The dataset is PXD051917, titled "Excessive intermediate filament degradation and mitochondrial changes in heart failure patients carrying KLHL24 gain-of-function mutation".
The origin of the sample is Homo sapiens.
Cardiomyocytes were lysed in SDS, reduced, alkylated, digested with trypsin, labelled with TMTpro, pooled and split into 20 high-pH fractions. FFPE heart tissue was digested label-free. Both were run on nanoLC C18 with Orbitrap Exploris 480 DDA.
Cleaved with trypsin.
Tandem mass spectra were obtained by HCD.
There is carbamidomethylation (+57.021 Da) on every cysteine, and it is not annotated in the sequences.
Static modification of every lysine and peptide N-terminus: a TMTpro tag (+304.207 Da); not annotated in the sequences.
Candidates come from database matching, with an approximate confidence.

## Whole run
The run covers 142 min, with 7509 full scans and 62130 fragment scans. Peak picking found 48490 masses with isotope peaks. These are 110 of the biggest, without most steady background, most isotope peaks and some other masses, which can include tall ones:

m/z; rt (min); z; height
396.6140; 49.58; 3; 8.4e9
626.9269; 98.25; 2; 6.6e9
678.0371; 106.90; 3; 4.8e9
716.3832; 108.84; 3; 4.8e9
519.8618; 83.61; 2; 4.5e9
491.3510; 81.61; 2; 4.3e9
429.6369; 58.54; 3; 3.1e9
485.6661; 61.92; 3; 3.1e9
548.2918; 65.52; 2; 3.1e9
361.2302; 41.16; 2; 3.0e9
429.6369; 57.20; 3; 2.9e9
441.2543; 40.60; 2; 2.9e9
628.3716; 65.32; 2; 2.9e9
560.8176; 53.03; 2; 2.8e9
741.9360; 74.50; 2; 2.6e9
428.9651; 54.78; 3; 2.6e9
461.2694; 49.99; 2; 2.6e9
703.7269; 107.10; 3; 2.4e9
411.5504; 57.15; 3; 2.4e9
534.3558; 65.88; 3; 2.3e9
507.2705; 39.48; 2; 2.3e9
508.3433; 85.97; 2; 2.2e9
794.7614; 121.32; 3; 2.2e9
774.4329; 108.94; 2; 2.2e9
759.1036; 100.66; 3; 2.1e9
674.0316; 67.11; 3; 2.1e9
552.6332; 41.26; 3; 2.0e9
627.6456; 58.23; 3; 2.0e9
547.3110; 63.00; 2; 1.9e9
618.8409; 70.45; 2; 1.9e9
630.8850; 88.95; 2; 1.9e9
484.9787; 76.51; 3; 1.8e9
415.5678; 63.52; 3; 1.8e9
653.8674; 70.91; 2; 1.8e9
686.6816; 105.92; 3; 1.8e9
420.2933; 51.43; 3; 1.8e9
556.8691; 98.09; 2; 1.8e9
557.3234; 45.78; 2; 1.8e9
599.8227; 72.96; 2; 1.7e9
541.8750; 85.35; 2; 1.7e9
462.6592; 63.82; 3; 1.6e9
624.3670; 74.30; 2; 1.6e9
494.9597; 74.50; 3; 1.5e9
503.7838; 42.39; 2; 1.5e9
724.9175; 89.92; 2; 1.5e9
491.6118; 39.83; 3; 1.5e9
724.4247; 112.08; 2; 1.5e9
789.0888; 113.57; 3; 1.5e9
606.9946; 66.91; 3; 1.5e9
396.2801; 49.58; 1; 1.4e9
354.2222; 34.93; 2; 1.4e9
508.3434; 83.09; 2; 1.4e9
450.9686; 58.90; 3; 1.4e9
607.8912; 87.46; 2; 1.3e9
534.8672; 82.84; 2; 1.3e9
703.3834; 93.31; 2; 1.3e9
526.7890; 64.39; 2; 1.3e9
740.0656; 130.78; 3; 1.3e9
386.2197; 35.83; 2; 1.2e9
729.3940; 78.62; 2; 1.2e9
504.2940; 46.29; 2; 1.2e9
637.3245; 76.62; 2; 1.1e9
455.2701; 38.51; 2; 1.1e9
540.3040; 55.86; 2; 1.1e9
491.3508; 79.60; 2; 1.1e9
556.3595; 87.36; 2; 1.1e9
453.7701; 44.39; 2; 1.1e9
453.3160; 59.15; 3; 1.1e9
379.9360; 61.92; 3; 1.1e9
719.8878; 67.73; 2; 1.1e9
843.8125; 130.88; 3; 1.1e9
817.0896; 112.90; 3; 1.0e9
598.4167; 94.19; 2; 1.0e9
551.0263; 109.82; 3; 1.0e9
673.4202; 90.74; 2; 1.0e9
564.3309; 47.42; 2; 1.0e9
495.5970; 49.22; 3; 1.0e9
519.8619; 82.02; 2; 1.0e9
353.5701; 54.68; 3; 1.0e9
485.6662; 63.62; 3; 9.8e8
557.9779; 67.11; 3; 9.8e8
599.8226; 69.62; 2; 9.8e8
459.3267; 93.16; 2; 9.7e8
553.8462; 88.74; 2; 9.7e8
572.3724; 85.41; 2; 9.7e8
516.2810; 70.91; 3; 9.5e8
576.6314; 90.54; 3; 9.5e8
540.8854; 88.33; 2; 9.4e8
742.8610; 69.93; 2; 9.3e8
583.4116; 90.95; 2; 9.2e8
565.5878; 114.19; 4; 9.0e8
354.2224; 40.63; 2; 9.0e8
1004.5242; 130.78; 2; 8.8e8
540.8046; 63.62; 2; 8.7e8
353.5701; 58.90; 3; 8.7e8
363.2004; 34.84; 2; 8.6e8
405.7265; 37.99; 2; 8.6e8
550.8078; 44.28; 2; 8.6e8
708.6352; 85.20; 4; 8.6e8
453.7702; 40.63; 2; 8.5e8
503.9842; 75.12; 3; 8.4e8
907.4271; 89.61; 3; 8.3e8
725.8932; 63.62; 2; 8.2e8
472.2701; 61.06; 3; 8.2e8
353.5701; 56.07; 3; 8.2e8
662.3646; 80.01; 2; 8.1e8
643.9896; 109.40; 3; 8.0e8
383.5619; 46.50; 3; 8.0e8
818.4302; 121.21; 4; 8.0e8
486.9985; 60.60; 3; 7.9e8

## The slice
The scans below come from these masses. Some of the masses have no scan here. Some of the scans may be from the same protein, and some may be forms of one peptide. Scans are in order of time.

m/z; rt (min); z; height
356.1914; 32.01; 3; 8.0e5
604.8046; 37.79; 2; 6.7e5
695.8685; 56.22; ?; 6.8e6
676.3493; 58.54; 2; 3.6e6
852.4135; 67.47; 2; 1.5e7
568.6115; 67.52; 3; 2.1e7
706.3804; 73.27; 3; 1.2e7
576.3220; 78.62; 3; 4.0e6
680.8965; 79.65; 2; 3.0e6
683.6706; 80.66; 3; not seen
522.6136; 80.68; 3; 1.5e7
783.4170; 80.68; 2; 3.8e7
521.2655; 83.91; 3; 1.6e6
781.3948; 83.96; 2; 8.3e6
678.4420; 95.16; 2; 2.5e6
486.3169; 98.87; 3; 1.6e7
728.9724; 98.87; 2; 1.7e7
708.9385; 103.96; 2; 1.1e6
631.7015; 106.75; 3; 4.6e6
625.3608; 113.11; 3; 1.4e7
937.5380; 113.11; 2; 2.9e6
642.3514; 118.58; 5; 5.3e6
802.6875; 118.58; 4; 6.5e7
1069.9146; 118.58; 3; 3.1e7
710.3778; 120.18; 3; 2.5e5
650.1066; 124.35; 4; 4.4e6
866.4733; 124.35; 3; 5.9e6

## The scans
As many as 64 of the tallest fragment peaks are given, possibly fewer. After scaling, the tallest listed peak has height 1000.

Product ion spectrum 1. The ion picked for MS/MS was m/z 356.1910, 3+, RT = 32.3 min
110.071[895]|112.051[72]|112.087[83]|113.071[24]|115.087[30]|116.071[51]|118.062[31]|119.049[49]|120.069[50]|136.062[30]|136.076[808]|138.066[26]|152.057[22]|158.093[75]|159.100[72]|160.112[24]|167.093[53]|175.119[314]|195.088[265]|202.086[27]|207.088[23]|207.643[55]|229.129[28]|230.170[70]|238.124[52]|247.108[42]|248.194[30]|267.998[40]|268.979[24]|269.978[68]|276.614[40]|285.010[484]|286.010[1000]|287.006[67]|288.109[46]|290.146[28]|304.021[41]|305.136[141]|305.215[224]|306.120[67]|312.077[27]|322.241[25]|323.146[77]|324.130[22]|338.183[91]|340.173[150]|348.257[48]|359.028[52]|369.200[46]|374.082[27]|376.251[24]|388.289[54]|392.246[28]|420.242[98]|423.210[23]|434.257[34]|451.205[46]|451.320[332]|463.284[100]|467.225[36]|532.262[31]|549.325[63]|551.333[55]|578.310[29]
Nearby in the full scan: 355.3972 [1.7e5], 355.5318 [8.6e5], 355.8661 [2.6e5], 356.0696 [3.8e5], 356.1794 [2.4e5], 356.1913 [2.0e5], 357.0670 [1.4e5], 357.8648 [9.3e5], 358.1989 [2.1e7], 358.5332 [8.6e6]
Fragment matches:
- imm. R-NH3, 112.09
- y1-NH3, 158.09
- y1, 175.12
- y2, 290.15
- cleaved tag, 305.22
- a1, 348.26
- b1, 376.25
- b2, 463.28
Top candidate: ASWGADR (confidence 0.25); or something unlisted (confidence 0.75)

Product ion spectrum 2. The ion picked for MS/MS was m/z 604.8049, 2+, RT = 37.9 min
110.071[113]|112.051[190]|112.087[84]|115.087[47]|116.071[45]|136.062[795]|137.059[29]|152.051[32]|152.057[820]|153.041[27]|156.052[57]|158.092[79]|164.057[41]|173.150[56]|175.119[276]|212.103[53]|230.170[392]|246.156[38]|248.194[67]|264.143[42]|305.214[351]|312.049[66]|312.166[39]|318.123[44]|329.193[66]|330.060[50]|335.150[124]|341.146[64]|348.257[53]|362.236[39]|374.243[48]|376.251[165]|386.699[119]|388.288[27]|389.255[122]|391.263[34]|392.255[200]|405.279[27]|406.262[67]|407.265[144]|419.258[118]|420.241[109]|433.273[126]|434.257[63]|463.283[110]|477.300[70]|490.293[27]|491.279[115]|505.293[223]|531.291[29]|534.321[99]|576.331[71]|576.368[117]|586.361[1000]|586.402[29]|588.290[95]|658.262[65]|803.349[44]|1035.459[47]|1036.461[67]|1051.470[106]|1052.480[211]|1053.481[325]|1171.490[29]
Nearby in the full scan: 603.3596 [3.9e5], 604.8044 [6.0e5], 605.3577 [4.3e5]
Fragment matches:
- imm. R-NH3, 112.09
- y1-NH3, 158.09
- y1, 175.12
- cleaved tag, 305.21
- y2-NH3, 318.12
- y2, 335.15
- b1, 406.26
- b2, 463.28
- b3, 534.32
- y5-NH3, 658.26
- y7, 803.35
Top candidate: TGAPNECR (confidence 0.90)
Source protein: Netrin-4 (NTN4, Q9HB63)

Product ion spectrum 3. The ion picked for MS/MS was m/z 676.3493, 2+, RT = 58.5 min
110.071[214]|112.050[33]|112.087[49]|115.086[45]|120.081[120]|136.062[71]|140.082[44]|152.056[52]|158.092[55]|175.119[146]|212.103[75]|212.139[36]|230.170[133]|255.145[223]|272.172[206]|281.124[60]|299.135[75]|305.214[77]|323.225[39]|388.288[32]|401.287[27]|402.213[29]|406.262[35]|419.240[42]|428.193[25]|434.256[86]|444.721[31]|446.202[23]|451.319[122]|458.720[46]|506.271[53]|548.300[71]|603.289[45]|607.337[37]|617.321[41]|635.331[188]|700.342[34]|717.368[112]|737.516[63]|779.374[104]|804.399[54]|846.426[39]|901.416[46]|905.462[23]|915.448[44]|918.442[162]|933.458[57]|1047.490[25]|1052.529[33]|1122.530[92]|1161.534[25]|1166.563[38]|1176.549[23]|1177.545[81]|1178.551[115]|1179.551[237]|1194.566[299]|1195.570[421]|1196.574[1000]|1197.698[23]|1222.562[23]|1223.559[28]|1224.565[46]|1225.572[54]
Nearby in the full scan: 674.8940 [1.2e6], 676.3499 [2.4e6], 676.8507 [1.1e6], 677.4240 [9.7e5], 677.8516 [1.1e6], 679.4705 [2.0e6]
Fragment matches:
- imm. R-NH3, 112.09
- imm. F, 120.08
- y1-NH3, 158.09
- y1, 175.12
- y2-NH3, 255.15
- y2, 272.17
- NSP-H2O internal, 281.12
- NSP internal, 299.14
- cleaved tag, 305.21
- y3-NH3, 402.21
- a1, 406.26
- y3, 419.24
- b1, 434.26
- PNSF internal, 446.20
- y4, 506.27
- b2, 548.30
- y5-NH3, 603.29
- a3, 607.34
- b3-H2O, 617.32
- b3, 635.33
- y6-NH3, 700.34
- y6, 717.37
- y7, 804.40
- b5, 846.43
- y8-NH3, 901.42
- a6, 905.46
- b6-H2O, 915.45
- y8, 918.44
- b6, 933.46
Top candidate: ENSPNSFPR (confidence 0.99)
Source protein: RAB11-binding protein RELCH (RELCH, Q9P260)

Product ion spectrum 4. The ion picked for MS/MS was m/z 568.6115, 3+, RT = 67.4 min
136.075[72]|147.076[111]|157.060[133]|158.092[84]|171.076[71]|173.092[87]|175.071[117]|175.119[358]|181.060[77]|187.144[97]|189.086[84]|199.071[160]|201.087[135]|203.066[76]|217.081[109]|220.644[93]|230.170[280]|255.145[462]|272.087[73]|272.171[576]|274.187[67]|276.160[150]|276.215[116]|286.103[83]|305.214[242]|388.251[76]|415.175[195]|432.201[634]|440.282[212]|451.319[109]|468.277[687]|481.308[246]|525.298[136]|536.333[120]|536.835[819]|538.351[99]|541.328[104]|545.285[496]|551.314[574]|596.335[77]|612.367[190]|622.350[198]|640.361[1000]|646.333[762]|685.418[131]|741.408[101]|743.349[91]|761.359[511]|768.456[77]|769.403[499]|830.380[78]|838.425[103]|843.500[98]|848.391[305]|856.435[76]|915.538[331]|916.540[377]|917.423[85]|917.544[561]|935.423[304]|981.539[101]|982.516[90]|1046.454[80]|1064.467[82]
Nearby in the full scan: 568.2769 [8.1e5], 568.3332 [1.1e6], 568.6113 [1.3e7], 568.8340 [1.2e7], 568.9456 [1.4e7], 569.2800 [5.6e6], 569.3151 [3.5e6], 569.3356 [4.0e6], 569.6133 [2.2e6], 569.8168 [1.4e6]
Fragment matches:
- imm. Y, 136.08
- SS-CO internal, 147.08
- SS-H2O internal, 157.06
- y1-NH3, 158.09
- TA internal, 173.09
- SS internal, 175.07
- y1, 175.12
- ES-CO internal, 189.09
- ES-H2O internal, 199.07
- AE internal, 201.09
- SD internal, 203.07
- ES internal, 217.08
- y2-NH3, 255.15
- y2, 272.17
- cleaved tag, 305.21
- y3-NH3, 415.18
- y3, 432.20
- a1, 440.28
- b1, 468.28
- a2, 541.33
- y4, 545.29
- b2-H2O, 551.31
- a3, 612.37
- b3-H2O, 622.35
- b3, 640.36
- y5, 646.33
- a4, 741.41
- y6-H2O, 743.35
- y6, 761.36
- b4, 769.40
- y7-H2O, 830.38
- b5-H2O, 838.43
- y7, 848.39
- b5, 856.44
- y8, 935.42
- y9-H2O, 1046.45
- y9, 1064.47
Top candidate: YTAESSDTLCPR (confidence 0.99)
Source protein: Isoleucine--tRNA ligase, mitochondrial (IARS2, Q9NSE4)

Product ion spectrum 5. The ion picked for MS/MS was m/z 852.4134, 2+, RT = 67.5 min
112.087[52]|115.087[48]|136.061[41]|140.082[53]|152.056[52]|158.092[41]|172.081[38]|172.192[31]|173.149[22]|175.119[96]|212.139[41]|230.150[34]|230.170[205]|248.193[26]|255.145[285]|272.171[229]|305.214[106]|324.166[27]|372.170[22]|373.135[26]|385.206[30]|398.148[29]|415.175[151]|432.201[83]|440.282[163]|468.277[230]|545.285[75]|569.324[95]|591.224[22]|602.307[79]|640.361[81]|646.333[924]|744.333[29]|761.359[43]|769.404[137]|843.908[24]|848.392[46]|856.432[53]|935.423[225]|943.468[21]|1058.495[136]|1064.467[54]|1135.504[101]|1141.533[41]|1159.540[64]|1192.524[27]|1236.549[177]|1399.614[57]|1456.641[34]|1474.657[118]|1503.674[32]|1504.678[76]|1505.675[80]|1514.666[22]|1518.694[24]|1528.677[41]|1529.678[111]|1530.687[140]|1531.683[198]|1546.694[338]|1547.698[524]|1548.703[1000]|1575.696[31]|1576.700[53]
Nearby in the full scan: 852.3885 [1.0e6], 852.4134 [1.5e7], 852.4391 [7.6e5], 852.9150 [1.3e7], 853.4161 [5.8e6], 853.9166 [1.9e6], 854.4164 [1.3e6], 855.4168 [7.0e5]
Same neutral mass as scan 4, in a different charge state and at about the same time. Shared peaks include scan 4's y2, y3, y4, y5, y6, y7, y8 and y9.
Fragment matches:
- imm. R-NH3, 112.09
- y1-NH3, 158.09
- y1, 175.12
- y2-NH3, 255.15
- y2, 272.17
- cleaved tag, 305.21
- y3-NH3, 415.18
- y3, 432.20
- a1, 440.28
- b1, 468.28
- y4, 545.29
- b2, 569.32
- b3, 640.36
- y5, 646.33
- y6-NH3, 744.33
- y6, 761.36
- b4, 769.40
- prec-NH3++, 843.91
- y7, 848.39
- b5, 856.43
- y8, 935.42
- b6, 943.47
- b7, 1058.50
- y9, 1064.47
- y10, 1135.50
- b8-H2O, 1141.53
- b8, 1159.54
- y11, 1236.55
Top candidate: YTAESSDTLCPR (confidence 0.99)
Source protein: Isoleucine--tRNA ligase, mitochondrial (IARS2, Q9NSE4)

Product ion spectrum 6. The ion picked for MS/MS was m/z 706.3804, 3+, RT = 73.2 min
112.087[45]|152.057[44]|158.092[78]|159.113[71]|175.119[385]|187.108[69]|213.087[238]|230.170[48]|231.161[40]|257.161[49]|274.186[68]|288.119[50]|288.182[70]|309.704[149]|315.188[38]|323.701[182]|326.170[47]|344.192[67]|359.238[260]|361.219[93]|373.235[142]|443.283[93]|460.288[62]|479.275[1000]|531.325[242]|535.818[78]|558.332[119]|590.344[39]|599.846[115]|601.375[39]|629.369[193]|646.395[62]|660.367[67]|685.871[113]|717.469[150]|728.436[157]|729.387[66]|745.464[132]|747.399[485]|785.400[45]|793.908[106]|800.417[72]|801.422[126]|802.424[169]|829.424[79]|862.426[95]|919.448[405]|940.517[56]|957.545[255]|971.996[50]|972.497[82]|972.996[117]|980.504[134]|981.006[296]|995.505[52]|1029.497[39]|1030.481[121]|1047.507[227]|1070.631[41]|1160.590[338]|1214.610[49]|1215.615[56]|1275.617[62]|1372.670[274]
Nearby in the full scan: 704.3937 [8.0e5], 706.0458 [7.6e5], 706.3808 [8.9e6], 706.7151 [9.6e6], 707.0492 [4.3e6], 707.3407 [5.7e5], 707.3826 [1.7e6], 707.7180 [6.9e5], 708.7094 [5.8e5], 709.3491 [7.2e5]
Fragment matches:
- imm. R-NH3, 112.09
- y1-NH3, 158.09
- VS-CO internal, 159.11
- y1, 175.12
- VS internal, 187.11
- PD internal, 213.09
- b1++, 231.16
- y2-NH3, 257.16
- y2, 274.19
- SEA internal, 288.12
- b2++, 288.18
- b3-NH3++, 315.19
- b3++, 323.70
- PDI internal, 326.17
- y3-NH3, 344.19
- y3, 361.22
- b4++, 373.24
- y4, 460.29
- b6++, 479.28
- y5, 531.33
- b7++, 535.82
- b2-NH3, 558.33
- b8++, 599.85
- b3-NH3, 629.37
- b3, 646.40
- y6, 660.37
- b10++, 685.87
- a4, 717.47
- b4-NH3, 728.44
- b11++, 729.39
- b4, 745.46
- y7, 747.40
- b12-NH3++, 785.40
- b12++, 793.91
- b13++, 829.42
- y8, 862.43
- y9, 919.45
- b6-NH3, 940.52
- b6, 957.55
- y10-H2O, 1029.50
- y10-NH3, 1030.48
- y10, 1047.51
- b7, 1070.63
- y11, 1160.59
- y12, 1275.62
- y13, 1372.67
Top candidate: RNAVPDIQGDSEAVSVR (confidence 0.99)
Source protein: cAMP-dependent protein kinase inhibitor gamma (PKIG, Q9Y2B9)

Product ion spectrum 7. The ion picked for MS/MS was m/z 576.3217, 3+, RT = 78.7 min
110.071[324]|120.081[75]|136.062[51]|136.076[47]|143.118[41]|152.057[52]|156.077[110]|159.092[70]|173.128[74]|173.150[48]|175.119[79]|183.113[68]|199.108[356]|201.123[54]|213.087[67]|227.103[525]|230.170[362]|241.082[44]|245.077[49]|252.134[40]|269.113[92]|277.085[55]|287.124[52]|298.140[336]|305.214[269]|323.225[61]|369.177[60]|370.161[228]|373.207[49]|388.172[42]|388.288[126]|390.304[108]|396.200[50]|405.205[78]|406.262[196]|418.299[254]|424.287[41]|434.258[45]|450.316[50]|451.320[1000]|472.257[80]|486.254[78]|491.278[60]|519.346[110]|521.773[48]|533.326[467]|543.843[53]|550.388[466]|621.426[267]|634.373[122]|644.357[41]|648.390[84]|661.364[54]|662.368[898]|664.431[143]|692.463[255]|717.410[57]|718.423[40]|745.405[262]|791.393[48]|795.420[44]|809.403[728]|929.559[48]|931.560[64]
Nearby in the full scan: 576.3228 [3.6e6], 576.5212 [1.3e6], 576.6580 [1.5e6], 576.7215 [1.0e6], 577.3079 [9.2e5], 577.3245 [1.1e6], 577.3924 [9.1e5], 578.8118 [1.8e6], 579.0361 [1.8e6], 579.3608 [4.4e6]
Fragment matches:
- PE-CO internal, 199.11
- PE internal, 227.10
- DE internal, 245.08
- EM(ox) internal, 277.09
- PEA internal, 298.14
- cleaved tag, 305.21
- PEAA internal, 369.18
- a1, 390.30
- b1, 418.30
- y1, 451.32
- b2, 533.33
- y2, 550.39
- y3, 621.43
- a3, 634.37
- b3-H2O, 644.36
- b3, 662.37
- y4, 692.46
- b4-CH4SO, 745.41
- b4-H2O, 791.39
- b4, 809.40
Top candidate: IDEM(ox)PEAAVK (confidence 0.99)
Source protein: Hepatoma-derived growth factor (HDGF, P51858)

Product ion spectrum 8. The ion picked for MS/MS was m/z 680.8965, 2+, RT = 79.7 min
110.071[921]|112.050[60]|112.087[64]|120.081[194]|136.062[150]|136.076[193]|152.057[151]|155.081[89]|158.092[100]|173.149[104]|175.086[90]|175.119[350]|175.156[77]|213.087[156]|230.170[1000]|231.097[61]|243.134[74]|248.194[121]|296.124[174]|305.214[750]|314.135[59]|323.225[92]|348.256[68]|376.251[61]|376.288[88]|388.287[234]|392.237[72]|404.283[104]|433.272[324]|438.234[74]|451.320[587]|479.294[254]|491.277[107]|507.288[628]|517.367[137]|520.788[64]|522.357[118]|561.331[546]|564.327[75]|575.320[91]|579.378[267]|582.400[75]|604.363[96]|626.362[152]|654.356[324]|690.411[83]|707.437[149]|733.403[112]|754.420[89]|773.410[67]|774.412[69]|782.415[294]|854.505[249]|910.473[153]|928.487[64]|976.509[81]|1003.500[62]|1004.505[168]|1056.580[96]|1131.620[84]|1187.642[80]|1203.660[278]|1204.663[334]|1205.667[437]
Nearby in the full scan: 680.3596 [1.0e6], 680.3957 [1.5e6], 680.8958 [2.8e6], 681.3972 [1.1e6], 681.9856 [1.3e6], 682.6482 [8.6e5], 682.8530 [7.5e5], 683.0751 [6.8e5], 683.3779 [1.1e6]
Fragment matches: -
Top candidate: no reliable match

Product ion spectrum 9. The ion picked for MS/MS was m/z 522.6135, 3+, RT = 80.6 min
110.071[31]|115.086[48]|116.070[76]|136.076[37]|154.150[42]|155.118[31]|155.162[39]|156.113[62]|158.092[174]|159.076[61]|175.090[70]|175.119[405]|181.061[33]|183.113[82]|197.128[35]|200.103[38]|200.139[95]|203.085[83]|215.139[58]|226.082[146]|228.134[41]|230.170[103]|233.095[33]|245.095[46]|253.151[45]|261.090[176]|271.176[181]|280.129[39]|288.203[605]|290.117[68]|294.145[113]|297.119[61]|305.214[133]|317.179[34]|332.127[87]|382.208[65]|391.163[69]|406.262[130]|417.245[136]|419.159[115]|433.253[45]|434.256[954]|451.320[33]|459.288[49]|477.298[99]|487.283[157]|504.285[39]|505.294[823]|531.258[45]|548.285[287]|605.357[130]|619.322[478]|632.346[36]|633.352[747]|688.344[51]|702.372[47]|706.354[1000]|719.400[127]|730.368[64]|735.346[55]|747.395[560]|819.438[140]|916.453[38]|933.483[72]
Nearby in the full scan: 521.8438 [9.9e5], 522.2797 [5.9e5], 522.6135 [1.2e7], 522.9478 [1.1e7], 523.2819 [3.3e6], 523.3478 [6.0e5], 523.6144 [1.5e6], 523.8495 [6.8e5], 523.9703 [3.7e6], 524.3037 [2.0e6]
Fragment matches:
- y1-NH3, 158.09
- SA internal, 159.08
- AM-CO internal, 175.09
- y1, 175.12
- AQ internal, 200.10
- NL-CO internal, 200.14
- AM internal, 203.09
- NL internal, 228.13
- ME-CO internal, 233.10
- ME internal, 261.09
- y2-NH3, 271.18
- y2, 288.20
- SAM internal, 290.12
- cleaved tag, 305.21
- AME internal, 332.13
- a1, 406.26
- y3, 417.25
- SAME internal, 419.16
- b1, 434.26
- a2, 477.30
- b2-H2O, 487.28
- b2, 505.29
- y4-NH3, 531.26
- y4, 548.29
- a3, 605.36
- y5, 619.32
- b3, 633.35
- y6-H2O, 688.34
- y6, 706.35
- a4, 719.40
- b4-NH3, 730.37
- b4, 747.40
- y7, 819.44
- y8-NH3, 916.45
- y8, 933.48
Top candidate: EAQNLSAMEIR (confidence 0.99)
Source protein: Isoleucine--tRNA ligase, mitochondrial (IARS2, Q9NSE4)

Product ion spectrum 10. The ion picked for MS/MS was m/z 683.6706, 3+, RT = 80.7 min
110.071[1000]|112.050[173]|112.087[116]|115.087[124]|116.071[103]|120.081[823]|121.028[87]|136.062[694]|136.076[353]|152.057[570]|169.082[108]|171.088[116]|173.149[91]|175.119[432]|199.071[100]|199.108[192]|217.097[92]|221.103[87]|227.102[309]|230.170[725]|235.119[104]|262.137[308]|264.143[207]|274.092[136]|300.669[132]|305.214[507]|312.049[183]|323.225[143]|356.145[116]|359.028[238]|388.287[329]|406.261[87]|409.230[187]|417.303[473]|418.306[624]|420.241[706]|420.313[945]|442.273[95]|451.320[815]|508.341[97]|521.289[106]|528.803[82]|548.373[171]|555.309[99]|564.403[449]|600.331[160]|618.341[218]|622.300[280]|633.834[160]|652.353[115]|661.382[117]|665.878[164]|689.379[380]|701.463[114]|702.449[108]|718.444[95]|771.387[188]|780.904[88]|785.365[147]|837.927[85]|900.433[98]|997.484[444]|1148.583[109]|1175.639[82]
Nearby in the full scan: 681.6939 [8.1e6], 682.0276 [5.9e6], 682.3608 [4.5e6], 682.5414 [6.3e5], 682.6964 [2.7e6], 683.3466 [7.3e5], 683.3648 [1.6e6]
Fragment matches:
- imm. H, 110.07
- imm. R-NH3, 112.09
- imm. F, 120.08
- y1, 175.12
- cleaved tag, 305.21
- EPE internal, 356.15
- y3, 409.23
- b1, 420.24
- b3-H2O, 600.33
- b3, 618.34
- a4, 661.38
- b4, 689.38
- y6, 771.39
- y7, 900.43
- y8, 997.48
Top candidate: DPTAFSEPESFQPHR (confidence 0.99)
Source protein: Sterol 26-hydroxylase, mitochondrial (CYP27A1, Q02318)

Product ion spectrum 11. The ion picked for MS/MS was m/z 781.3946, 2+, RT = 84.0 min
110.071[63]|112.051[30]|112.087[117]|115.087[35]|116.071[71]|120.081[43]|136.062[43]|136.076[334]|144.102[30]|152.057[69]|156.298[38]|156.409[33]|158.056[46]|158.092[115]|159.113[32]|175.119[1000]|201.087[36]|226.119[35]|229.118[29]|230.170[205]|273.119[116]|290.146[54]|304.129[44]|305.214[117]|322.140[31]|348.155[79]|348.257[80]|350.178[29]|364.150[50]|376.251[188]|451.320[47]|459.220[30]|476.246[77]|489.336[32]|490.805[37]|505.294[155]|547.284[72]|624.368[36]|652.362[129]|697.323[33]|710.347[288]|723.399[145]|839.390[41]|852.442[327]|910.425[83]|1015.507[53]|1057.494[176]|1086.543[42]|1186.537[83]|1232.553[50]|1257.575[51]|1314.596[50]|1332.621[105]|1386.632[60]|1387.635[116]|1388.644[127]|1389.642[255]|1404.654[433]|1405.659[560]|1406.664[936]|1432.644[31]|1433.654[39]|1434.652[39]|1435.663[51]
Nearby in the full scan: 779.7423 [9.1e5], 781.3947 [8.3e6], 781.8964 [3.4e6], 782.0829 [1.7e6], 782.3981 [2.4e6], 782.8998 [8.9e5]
Fragment matches:
- imm. R-NH3, 112.09
- imm. F, 120.08
- imm. Y, 136.08
- y1-NH3, 158.09
- y1, 175.12
- AE internal, 201.09
- y2-NH3, 273.12
- y2, 290.15
- YAS-H2O internal, 304.13
- cleaved tag, 305.21
- YAS internal, 322.14
- EFA internal, 348.16
- a1, 348.26
- AEY internal, 364.15
- b1, 376.25
- y4-NH3, 459.22
- y4, 476.25
- b2, 505.29
- y5, 547.28
- a3, 624.37
- b3, 652.36
- y6, 710.35
- b4, 723.40
- y7, 839.39
- b5, 852.44
- y8, 910.43
- b6, 1015.51
- y9, 1057.49
- b7, 1086.54
- y10, 1186.54
Top candidate: AEFAEYASVDR (confidence 0.99)
Source protein: Phosphoprotein associated with glycosphingolipid-enriched microdomains 1 (PAG1, Q9NWQ8)

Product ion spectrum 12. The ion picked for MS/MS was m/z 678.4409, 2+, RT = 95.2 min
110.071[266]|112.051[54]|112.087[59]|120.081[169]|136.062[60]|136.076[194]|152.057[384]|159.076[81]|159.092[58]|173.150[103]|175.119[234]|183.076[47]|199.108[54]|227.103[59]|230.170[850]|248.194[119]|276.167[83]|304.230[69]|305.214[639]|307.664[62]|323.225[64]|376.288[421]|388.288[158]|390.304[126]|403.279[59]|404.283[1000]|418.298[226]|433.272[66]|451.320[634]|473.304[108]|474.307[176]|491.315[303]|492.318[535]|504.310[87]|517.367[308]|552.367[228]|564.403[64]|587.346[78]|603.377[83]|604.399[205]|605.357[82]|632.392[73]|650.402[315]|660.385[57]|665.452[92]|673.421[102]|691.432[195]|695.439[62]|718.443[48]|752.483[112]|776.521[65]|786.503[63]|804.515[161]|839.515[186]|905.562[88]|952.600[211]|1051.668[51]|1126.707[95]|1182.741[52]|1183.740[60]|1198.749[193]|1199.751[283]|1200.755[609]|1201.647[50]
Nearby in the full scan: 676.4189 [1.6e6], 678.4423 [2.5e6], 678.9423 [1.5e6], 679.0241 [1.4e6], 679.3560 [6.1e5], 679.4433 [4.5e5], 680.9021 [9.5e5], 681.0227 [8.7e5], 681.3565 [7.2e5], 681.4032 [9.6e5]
Fragment matches:
- cleaved tag, 305.21
- a1, 376.29
- b1, 404.28
- y1, 451.32
- b2, 517.37
- y2, 552.37
- b3, 604.40
- y3, 665.45
- b4-H2O, 673.42
- b4, 691.43
- y4, 752.48
- a5, 776.52
- b5-H2O, 786.50
- b5, 804.52
- y5, 839.52
- b6, 905.56
- y6, 952.60
Top candidate: VLSSLTK (confidence 0.99)
Source protein: Transcription initiation factor TFIID subunit 5 (TAF5, Q15542)

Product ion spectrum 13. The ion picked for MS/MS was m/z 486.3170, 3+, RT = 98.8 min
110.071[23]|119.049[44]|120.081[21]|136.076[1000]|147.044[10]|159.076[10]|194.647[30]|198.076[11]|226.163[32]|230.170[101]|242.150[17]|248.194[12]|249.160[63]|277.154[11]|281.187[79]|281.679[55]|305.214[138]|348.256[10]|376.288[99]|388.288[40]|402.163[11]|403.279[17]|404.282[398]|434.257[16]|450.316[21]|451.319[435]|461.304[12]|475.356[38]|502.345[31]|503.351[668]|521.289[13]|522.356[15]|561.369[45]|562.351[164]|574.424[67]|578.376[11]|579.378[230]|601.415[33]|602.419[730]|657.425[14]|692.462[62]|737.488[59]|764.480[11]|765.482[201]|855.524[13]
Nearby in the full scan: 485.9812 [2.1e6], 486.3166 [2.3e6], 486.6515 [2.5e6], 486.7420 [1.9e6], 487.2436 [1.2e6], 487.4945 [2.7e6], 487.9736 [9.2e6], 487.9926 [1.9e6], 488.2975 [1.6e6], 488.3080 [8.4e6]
Fragment matches:
- imm. Y, 136.08
- y1++, 226.16
- LQ internal, 242.15
- YL-CO internal, 249.16
- YL internal, 277.15
- y2-NH3++, 281.68
- cleaved tag, 305.21
- a1, 376.29
- b1, 404.28
- y1, 451.32
- a2, 475.36
- b2, 503.35
- y2-H2O, 561.37
- y2-NH3, 562.35
- a3, 574.42
- y2, 579.38
- b3, 602.42
- y3, 692.46
- a4, 737.49
- b4, 765.48
- y4, 855.52
Top candidate: VVVYLQK (confidence 0.99)
Source protein: Dipeptidyl peptidase 1 (CTSC, P53634)

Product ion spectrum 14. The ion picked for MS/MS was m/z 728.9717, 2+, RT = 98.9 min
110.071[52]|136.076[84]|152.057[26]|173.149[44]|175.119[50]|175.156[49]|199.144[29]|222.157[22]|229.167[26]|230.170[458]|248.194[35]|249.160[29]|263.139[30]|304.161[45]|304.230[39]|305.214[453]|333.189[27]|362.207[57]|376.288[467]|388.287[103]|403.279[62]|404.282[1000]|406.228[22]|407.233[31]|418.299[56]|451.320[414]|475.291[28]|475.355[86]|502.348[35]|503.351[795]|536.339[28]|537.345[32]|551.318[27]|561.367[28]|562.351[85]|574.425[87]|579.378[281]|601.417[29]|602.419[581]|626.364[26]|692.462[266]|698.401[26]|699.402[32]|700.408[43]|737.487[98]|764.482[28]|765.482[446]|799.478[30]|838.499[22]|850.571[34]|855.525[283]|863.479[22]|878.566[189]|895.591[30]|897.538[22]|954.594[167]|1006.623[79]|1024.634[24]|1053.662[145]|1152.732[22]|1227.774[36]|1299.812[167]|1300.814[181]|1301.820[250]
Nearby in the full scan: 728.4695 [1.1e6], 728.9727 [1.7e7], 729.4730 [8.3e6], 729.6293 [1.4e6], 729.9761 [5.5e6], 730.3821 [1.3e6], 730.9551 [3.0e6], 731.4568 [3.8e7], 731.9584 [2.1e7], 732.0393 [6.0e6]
The same neutral mass as scan 13, at another charge and at about the same time. Recurring here: that scan's b1, b2, b3, b4, y1, y2, y3 and y4.
Fragment matches:
- imm. Y, 136.08
- VV internal, 199.14
- VY internal, 263.14
- cleaved tag, 305.21
- VVY internal, 362.21
- a1, 376.29
- b1, 404.28
- y1, 451.32
- VVYL internal, 475.29
- a2, 475.36
- b2, 503.35
- y2-H2O, 561.37
- y2-NH3, 562.35
- a3, 574.43
- y2, 579.38
- b3, 602.42
- y3, 692.46
- a4, 737.49
- b4, 765.48
- y4-NH3, 838.50
- a5, 850.57
- y4, 855.53
- b5, 878.57
- y5, 954.59
- b6, 1006.62
- y6, 1053.66
Top candidate: VVVYLQK (confidence 0.99)
Source protein: Dipeptidyl peptidase 1 (CTSC, P53634)

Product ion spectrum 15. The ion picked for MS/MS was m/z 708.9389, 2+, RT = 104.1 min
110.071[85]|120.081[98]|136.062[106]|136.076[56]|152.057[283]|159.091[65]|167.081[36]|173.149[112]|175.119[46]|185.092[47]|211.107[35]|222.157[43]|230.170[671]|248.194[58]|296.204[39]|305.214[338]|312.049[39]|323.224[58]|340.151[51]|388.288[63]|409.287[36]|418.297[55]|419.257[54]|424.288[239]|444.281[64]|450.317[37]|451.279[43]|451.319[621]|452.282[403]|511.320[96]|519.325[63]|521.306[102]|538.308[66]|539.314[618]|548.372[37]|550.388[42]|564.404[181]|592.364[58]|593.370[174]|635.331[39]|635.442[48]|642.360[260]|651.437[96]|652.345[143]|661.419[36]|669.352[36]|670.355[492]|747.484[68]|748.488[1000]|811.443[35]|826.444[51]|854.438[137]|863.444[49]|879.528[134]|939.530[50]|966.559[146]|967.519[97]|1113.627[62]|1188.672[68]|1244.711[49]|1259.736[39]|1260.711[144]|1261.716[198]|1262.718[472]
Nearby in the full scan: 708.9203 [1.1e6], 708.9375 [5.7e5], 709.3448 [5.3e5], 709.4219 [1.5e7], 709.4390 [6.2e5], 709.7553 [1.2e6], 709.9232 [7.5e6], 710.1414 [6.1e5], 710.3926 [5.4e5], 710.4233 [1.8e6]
Fragment matches:
- imm. F, 120.08
- cleaved tag, 305.21
- b1, 419.26
- y1, 451.32
- y2, 564.40
- y3, 651.44
- b6, 966.56
Top candidate: NFLSSLK (confidence 0.25); or NFISSLK (confidence 0.25); or something unlisted (confidence 0.50)
Source protein: UPF0711 protein C18orf21 (C18orf21, Q32NC0) (or a close relative), if the peptide is right

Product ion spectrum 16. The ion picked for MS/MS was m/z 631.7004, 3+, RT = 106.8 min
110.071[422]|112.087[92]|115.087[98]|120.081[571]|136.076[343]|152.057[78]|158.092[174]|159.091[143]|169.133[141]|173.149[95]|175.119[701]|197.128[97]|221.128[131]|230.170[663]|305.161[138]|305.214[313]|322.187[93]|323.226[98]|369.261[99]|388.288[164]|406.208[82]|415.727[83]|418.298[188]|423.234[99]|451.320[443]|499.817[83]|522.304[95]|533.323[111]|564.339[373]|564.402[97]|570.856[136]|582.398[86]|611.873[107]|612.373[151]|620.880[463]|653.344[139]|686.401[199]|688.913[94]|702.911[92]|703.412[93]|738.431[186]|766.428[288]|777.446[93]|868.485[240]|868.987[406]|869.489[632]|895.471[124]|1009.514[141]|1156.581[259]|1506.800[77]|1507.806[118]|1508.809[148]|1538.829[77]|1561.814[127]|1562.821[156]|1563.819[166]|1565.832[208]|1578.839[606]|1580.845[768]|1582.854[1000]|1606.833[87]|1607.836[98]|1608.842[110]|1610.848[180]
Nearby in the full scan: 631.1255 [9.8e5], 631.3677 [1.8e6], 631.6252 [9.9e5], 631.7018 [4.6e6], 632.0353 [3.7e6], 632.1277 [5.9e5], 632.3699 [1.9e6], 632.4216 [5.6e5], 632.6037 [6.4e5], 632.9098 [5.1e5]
Fragment matches:
- imm. R-NH3, 112.09
- imm. F, 120.08
- y1-NH3, 158.09
- y1, 175.12
- y2-NH3, 305.16
- cleaved tag, 305.21
- y2, 322.19
- b1++, 369.26
- y3-NH3, 406.21
- y3, 423.23
- b3++, 499.82
- y4, 522.30
- b4++, 564.34
- b5-H2O++, 611.87
- b5-NH3++, 612.37
- b5++, 620.88
- y5, 653.34
- b6++, 686.40
- y6, 766.43
- b8-H2O++, 777.45
- y7, 895.47
- y8, 1009.51
- y9, 1156.58
Top candidate: KFNELMVTFR (confidence 0.99)
Source protein: NADPH-dependent 3-demethoxyubiquinone 3-hydroxylase, mitochondrial (COQ7, Q99807)

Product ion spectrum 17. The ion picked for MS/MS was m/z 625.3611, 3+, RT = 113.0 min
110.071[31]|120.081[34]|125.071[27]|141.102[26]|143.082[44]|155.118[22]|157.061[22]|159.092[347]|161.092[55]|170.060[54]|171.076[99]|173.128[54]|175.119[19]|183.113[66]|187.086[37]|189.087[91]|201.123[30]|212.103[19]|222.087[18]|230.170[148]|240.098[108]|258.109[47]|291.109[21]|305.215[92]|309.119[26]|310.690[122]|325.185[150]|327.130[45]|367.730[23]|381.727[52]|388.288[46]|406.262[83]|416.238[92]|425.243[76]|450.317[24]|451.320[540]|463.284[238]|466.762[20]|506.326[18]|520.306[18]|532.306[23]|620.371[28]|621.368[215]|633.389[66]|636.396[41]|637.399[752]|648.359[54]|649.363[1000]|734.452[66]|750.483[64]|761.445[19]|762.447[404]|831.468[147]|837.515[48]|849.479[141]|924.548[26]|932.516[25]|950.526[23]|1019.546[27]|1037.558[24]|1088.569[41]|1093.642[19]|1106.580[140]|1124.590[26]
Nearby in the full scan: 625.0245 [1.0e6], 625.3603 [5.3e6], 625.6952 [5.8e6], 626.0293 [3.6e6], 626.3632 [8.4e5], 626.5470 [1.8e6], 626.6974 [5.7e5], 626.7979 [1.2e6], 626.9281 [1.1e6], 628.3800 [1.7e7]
Fragment matches:
- imm. W, 159.09
- ST-CO internal, 161.09
- ST-H2O internal, 171.08
- IS-CO internal, 173.13
- IS-H2O internal, 183.11
- ST internal, 189.09
- IS internal, 201.12
- cleaved tag, 305.22
- y2-NH3++, 310.69
- b1, 406.26
- y1, 451.32
- b2, 463.28
- y2-NH3, 620.37
- a3, 621.37
- y2, 637.40
- b3, 649.36
- a4, 734.45
- y3, 750.48
- b4, 762.45
- b5-H2O, 831.47
- y4, 837.52
- b5, 849.48
- y5, 924.55
- b6-H2O, 932.52
- b6, 950.53
- b7-H2O, 1019.55
- b7, 1037.56
- b8-H2O, 1106.58
- b8, 1124.59
Top candidate: TGWISTSSIWK (confidence 0.99)
Source protein: Isoleucine--tRNA ligase, mitochondrial (IARS2, Q9NSE4)

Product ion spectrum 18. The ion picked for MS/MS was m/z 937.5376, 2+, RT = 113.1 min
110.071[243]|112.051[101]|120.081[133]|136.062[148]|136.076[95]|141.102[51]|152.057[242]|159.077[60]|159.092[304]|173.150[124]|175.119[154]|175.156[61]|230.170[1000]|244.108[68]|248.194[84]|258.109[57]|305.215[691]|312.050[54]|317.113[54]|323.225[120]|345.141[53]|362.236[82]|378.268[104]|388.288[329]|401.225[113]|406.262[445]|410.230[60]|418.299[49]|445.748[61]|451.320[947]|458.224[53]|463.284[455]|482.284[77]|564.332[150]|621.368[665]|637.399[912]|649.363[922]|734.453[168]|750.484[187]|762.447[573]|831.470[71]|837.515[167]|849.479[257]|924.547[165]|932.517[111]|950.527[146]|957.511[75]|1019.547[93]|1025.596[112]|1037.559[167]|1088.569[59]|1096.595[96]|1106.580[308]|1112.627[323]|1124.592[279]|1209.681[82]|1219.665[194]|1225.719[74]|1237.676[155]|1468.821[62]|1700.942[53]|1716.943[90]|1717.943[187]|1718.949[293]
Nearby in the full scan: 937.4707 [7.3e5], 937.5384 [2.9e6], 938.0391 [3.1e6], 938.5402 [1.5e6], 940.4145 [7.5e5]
The same neutral mass as scan 17, at another charge and at about the same time. Recurring here: scan 17's b6, b7, b8, y1, y2, y3, y4 and y5.
Fragment matches:
- imm. W, 159.09
- GW internal, 244.11
- cleaved tag, 305.22
- a1, 378.27
- b1, 406.26
- y1, 451.32
- b2, 463.28
- a3, 621.37
- y2, 637.40
- b3, 649.36
- a4, 734.45
- y3, 750.48
- b4, 762.45
- b5-H2O, 831.47
- y4, 837.52
- b5, 849.48
- y5, 924.55
- b6-H2O, 932.52
- b6, 950.53
- b7-H2O, 1019.55
- y6, 1025.60
- b7, 1037.56
- a8, 1096.60
- b8-H2O, 1106.58
- y7, 1112.63
- b8, 1124.59
- a9, 1209.68
- b9-H2O, 1219.67
- y8, 1225.72
- b9, 1237.68
- y10, 1468.82
Top candidate: TGWISTSSIWK (confidence 0.99)
Source protein: Isoleucine--tRNA ligase, mitochondrial (IARS2, Q9NSE4)

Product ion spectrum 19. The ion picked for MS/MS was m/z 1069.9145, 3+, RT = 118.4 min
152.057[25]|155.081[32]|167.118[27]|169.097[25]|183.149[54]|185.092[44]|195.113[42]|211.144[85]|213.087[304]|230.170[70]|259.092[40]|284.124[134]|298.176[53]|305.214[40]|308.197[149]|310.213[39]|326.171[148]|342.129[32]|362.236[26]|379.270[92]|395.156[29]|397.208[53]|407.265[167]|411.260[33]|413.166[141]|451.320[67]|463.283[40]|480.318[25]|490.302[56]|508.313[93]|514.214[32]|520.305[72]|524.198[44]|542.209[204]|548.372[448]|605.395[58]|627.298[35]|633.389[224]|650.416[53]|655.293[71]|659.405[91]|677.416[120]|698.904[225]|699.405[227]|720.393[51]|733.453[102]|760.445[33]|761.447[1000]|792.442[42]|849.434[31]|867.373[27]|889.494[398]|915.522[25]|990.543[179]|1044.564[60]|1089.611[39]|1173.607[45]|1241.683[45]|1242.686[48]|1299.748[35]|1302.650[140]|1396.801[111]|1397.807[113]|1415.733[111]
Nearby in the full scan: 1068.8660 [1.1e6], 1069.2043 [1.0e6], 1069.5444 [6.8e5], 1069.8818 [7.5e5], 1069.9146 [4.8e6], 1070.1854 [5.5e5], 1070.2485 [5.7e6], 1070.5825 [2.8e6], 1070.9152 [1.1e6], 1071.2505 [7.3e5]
Fragment matches:
- PG internal, 155.08
- PP-CO internal, 167.12
- AP internal, 169.10
- LP-CO internal, 183.15
- PD-CO internal, 185.09
- PP internal, 195.11
- LP internal, 211.14
- PD internal, 213.09
- EE internal, 259.09
- PGE internal, 284.12
- VTP internal, 298.18
- cleaved tag, 305.21
- PPL internal, 308.20
- PLV internal, 310.21
- LPD internal, 326.17
- PDE internal, 342.13
- b1, 362.24
- PDIA internal, 397.21
- PPLV internal, 407.27
- PLVT internal, 411.26
- PGEE internal, 413.17
- y1, 451.32
- b2, 463.28
- PPLVT internal, 508.31
- b3, 520.31
- PGEEE internal, 542.21
- y2, 548.37
- a4, 605.40
- b4, 633.39
- PGEEEL internal, 655.29
- y3-H2O, 659.41
- y3, 677.42
- y10++, 698.90
- y10++ isotope, 699.41
- a5, 733.45
- b5, 761.45
- y4, 792.44
- y5, 889.49
- b7, 915.52
- y6, 990.54
- b8, 1044.56
- y7, 1089.61
- b9, 1173.61
- y9, 1299.75
- b10, 1302.65
- y10, 1396.80
- y10 isotope, 1397.81
- b11, 1415.73
Top candidate: GTGLQPGEEELPDIAPPLVTPDEPK (confidence 0.99)
Source protein: Ubiquitin carboxyl-terminal hydrolase 5 (USP5, P45974)

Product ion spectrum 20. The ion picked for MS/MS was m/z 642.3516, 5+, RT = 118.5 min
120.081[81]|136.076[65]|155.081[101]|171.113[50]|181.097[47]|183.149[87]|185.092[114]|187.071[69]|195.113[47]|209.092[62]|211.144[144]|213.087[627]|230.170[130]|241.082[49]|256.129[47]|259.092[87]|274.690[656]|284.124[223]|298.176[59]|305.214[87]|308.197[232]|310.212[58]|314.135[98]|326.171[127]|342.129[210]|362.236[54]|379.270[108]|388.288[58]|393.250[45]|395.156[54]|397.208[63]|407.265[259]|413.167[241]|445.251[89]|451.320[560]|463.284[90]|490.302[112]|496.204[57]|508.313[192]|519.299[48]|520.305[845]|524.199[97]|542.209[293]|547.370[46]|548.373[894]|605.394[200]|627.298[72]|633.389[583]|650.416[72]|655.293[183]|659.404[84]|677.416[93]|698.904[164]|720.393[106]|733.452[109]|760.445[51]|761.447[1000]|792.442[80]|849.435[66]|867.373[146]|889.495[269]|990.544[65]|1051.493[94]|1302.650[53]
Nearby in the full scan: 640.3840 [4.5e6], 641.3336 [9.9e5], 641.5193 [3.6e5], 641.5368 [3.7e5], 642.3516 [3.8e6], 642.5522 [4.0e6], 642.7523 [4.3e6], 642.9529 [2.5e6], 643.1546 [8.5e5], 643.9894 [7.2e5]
Same neutral mass as scan 19, in a different charge state and at about the same time. Shared peaks include that scan's b10, y1, y2, y3, y4, y5, y6 and y10++.
Fragment matches:
- PG internal, 155.08
- GL internal, 171.11
- LP-CO internal, 183.15
- PD-CO internal, 185.09
- GE internal, 187.07
- PP internal, 195.11
- LP internal, 211.14
- PD internal, 213.09
- EE-H2O internal, 241.08
- EE internal, 259.09
- y2++, 274.69
- PGE internal, 284.12
- VTP internal, 298.18
- cleaved tag, 305.21
- PPL internal, 308.20
- PLV internal, 310.21
- TPD internal, 314.14
- LPD internal, 326.17
- PDE internal, 342.13
- b1, 362.24
- PDIA internal, 397.21
- PPLV internal, 407.27
- PGEE internal, 413.17
- y5++, 445.25
- y1, 451.32
- b2, 463.28
- PPLVT internal, 508.31
- b3, 520.31
- PGEEE internal, 542.21
- y2, 548.37
- a4, 605.39
- b4, 633.39
- PGEEEL internal, 655.29
- y3-H2O, 659.40
- y3, 677.42
- y10++, 698.90
- a5, 733.45
- b5, 761.45
- y4, 792.44
- y5, 889.50
- y6, 990.54
- b10, 1302.65
Top candidate: GTGLQPGEEELPDIAPPLVTPDEPK (confidence 0.99)
Source protein: Ubiquitin carboxyl-terminal hydrolase 5 (USP5, P45974)

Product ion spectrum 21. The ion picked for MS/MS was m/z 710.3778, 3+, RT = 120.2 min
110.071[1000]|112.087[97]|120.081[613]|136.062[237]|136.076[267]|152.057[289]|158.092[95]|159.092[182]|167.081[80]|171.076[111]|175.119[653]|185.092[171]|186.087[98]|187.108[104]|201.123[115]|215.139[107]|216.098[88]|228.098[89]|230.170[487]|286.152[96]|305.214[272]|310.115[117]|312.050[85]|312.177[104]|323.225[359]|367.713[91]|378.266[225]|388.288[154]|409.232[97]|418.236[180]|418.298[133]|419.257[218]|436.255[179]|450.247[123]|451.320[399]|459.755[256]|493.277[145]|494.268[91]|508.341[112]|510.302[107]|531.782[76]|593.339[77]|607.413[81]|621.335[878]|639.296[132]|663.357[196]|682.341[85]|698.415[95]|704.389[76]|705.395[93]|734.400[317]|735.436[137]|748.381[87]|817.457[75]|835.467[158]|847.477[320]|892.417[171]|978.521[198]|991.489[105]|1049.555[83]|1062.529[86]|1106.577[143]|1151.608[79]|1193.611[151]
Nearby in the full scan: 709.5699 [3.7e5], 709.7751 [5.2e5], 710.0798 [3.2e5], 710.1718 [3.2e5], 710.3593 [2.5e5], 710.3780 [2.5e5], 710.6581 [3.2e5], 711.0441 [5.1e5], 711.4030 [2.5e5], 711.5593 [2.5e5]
Fragment matches:
- imm. R-NH3, 112.09
- imm. F, 120.08
- y1-NH3, 158.09
- y1, 175.12
- SGA internal, 216.10
- y2-NH3, 286.15
- cleaved tag, 305.21
- b1, 436.26
- y3, 450.25
- b2, 493.28
- a3, 593.34
- b3, 621.34
- y5, 663.36
- y6, 734.40
- b5-H2O, 817.46
- b5, 835.47
- y7, 847.48
- y8, 978.52
- y9, 1049.56
- y10, 1106.58
- b9, 1151.61
- y11, 1193.61
Top candidate: MGQLTTSGAMLANVFQR (confidence 0.99)
Source protein: RAB11-binding protein RELCH (RELCH, Q9P260)

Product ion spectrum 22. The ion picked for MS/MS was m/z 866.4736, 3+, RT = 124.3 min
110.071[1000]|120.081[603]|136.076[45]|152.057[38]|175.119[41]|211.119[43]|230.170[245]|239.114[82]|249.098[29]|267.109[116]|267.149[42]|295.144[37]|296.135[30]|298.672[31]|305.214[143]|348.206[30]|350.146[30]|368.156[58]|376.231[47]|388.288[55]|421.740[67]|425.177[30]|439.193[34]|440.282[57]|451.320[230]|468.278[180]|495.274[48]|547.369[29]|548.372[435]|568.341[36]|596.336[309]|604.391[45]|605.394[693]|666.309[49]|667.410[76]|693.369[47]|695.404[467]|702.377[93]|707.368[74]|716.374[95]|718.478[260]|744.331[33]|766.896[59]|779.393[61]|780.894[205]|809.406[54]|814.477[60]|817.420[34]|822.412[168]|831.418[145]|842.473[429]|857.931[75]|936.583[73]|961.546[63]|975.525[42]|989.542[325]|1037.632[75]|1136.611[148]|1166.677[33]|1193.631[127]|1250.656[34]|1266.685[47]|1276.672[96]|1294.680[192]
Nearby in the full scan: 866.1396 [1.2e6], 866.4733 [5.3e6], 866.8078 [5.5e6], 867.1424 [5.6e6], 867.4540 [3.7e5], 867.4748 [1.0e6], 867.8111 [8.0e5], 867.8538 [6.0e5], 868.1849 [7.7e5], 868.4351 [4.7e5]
Fragment matches:
- imm. H, 110.07
- imm. F, 120.08
- imm. Y, 136.08
- TH-CO internal, 211.12
- TH internal, 239.11
- HE-H2O internal, 249.10
- HE internal, 267.11
- FF-CO internal, 267.15
- FF internal, 295.14
- GTH internal, 296.14
- cleaved tag, 305.21
- THE-H2O internal, 350.15
- THE internal, 368.16
- GTHE internal, 425.18
- HETA internal, 439.19
- a1, 440.28
- y1, 451.32
- b1, 468.28
- y2, 548.37
- a2, 568.34
- b2, 596.34
- y3, 605.39
- a3, 667.41
- b3, 695.40
- b9-H2O++, 707.37
- b9++, 716.37
- y4, 718.48
- b10++, 780.89
- a4, 814.48
- b11-H2O++, 822.41
- b11++, 831.42
- b4, 842.47
- b12-H2O++, 857.93
- y6, 936.58
- a5, 961.55
- b5, 989.54
- y7, 1037.63
- b6, 1136.61
- y8, 1166.68
- b7, 1193.63
- a8, 1266.69
- b8-H2O, 1276.67
- b8, 1294.68
Top candidate: YQVFFFGTHETAFLGPK (confidence 0.99)
Source protein: Hepatoma-derived growth factor (HDGF, P51858)

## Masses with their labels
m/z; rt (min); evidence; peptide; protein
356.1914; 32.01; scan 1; ASWGADR (only a guess); -
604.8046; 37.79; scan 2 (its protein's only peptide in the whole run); TGAPNECR; NTN4 (rests on one peptide)
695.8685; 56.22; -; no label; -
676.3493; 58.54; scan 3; ENSPNSFPR; RELCH
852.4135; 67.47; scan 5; YTAESSDTLCPR; IARS2
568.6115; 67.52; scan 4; YTAESSDTLCPR; IARS2
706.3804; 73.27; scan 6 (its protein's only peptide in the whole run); RNAVPDIQGDSEAVSVR; PKIG (rests on one peptide)
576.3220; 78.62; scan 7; IDEM(ox)PEAAVK; HDGF
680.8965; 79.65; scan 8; no label; -
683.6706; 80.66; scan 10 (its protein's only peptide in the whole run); DPTAFSEPESFQPHR; CYP27A1 (rests on one peptide)
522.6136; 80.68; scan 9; EAQNLSAMEIR; IARS2
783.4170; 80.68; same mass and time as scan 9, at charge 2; EAQNLSAMEIR; IARS2
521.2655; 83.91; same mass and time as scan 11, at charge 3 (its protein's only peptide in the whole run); AEFAEYASVDR; PAG1 (rests on one peptide)
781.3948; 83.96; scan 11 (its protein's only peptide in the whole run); AEFAEYASVDR; PAG1 (rests on one peptide)
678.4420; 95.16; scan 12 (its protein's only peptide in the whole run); VLSSLTK; TAF5 (rests on one peptide)
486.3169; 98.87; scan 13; VVVYLQK; CTSC
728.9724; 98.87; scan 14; VVVYLQK; CTSC
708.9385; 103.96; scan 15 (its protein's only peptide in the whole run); NFLSSLK (only a guess); C18orf21 (or a close relative), if the peptide is right (rests on one peptide)
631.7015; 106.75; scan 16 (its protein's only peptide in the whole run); KFNELMVTFR; COQ7 (rests on one peptide)
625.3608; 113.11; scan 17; TGWISTSSIWK; IARS2
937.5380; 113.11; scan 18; TGWISTSSIWK; IARS2
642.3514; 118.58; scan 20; GTGLQPGEEELPDIAPPLVTPDEPK; USP5
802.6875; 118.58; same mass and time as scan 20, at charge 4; GTGLQPGEEELPDIAPPLVTPDEPK; USP5
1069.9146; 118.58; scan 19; GTGLQPGEEELPDIAPPLVTPDEPK; USP5
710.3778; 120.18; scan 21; MGQLTTSGAMLANVFQR; RELCH
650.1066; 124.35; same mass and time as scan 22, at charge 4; YQVFFFGTHETAFLGPK; HDGF
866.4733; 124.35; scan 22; YQVFFFGTHETAFLGPK; HDGF

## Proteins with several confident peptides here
- Scans 3 and 21: 2 peptides of RAB11-binding protein RELCH (RELCH, Q9P260). These scans cover residues 451-459 and 1198-1214 of its 1216 residues.
- Scans 4, 5, 9, 17 and 18: 3 peptides of Isoleucine--tRNA ligase, mitochondrial (IARS2, Q9NSE4). These scans cover residues 171-181, 861-871 and 993-1004 of its 1012 residues.
- Scans 7 and 22: 2 peptides of Hepatoma-derived growth factor (HDGF, P51858). These scans cover residues 30-39 and 45-61 of its 240 residues.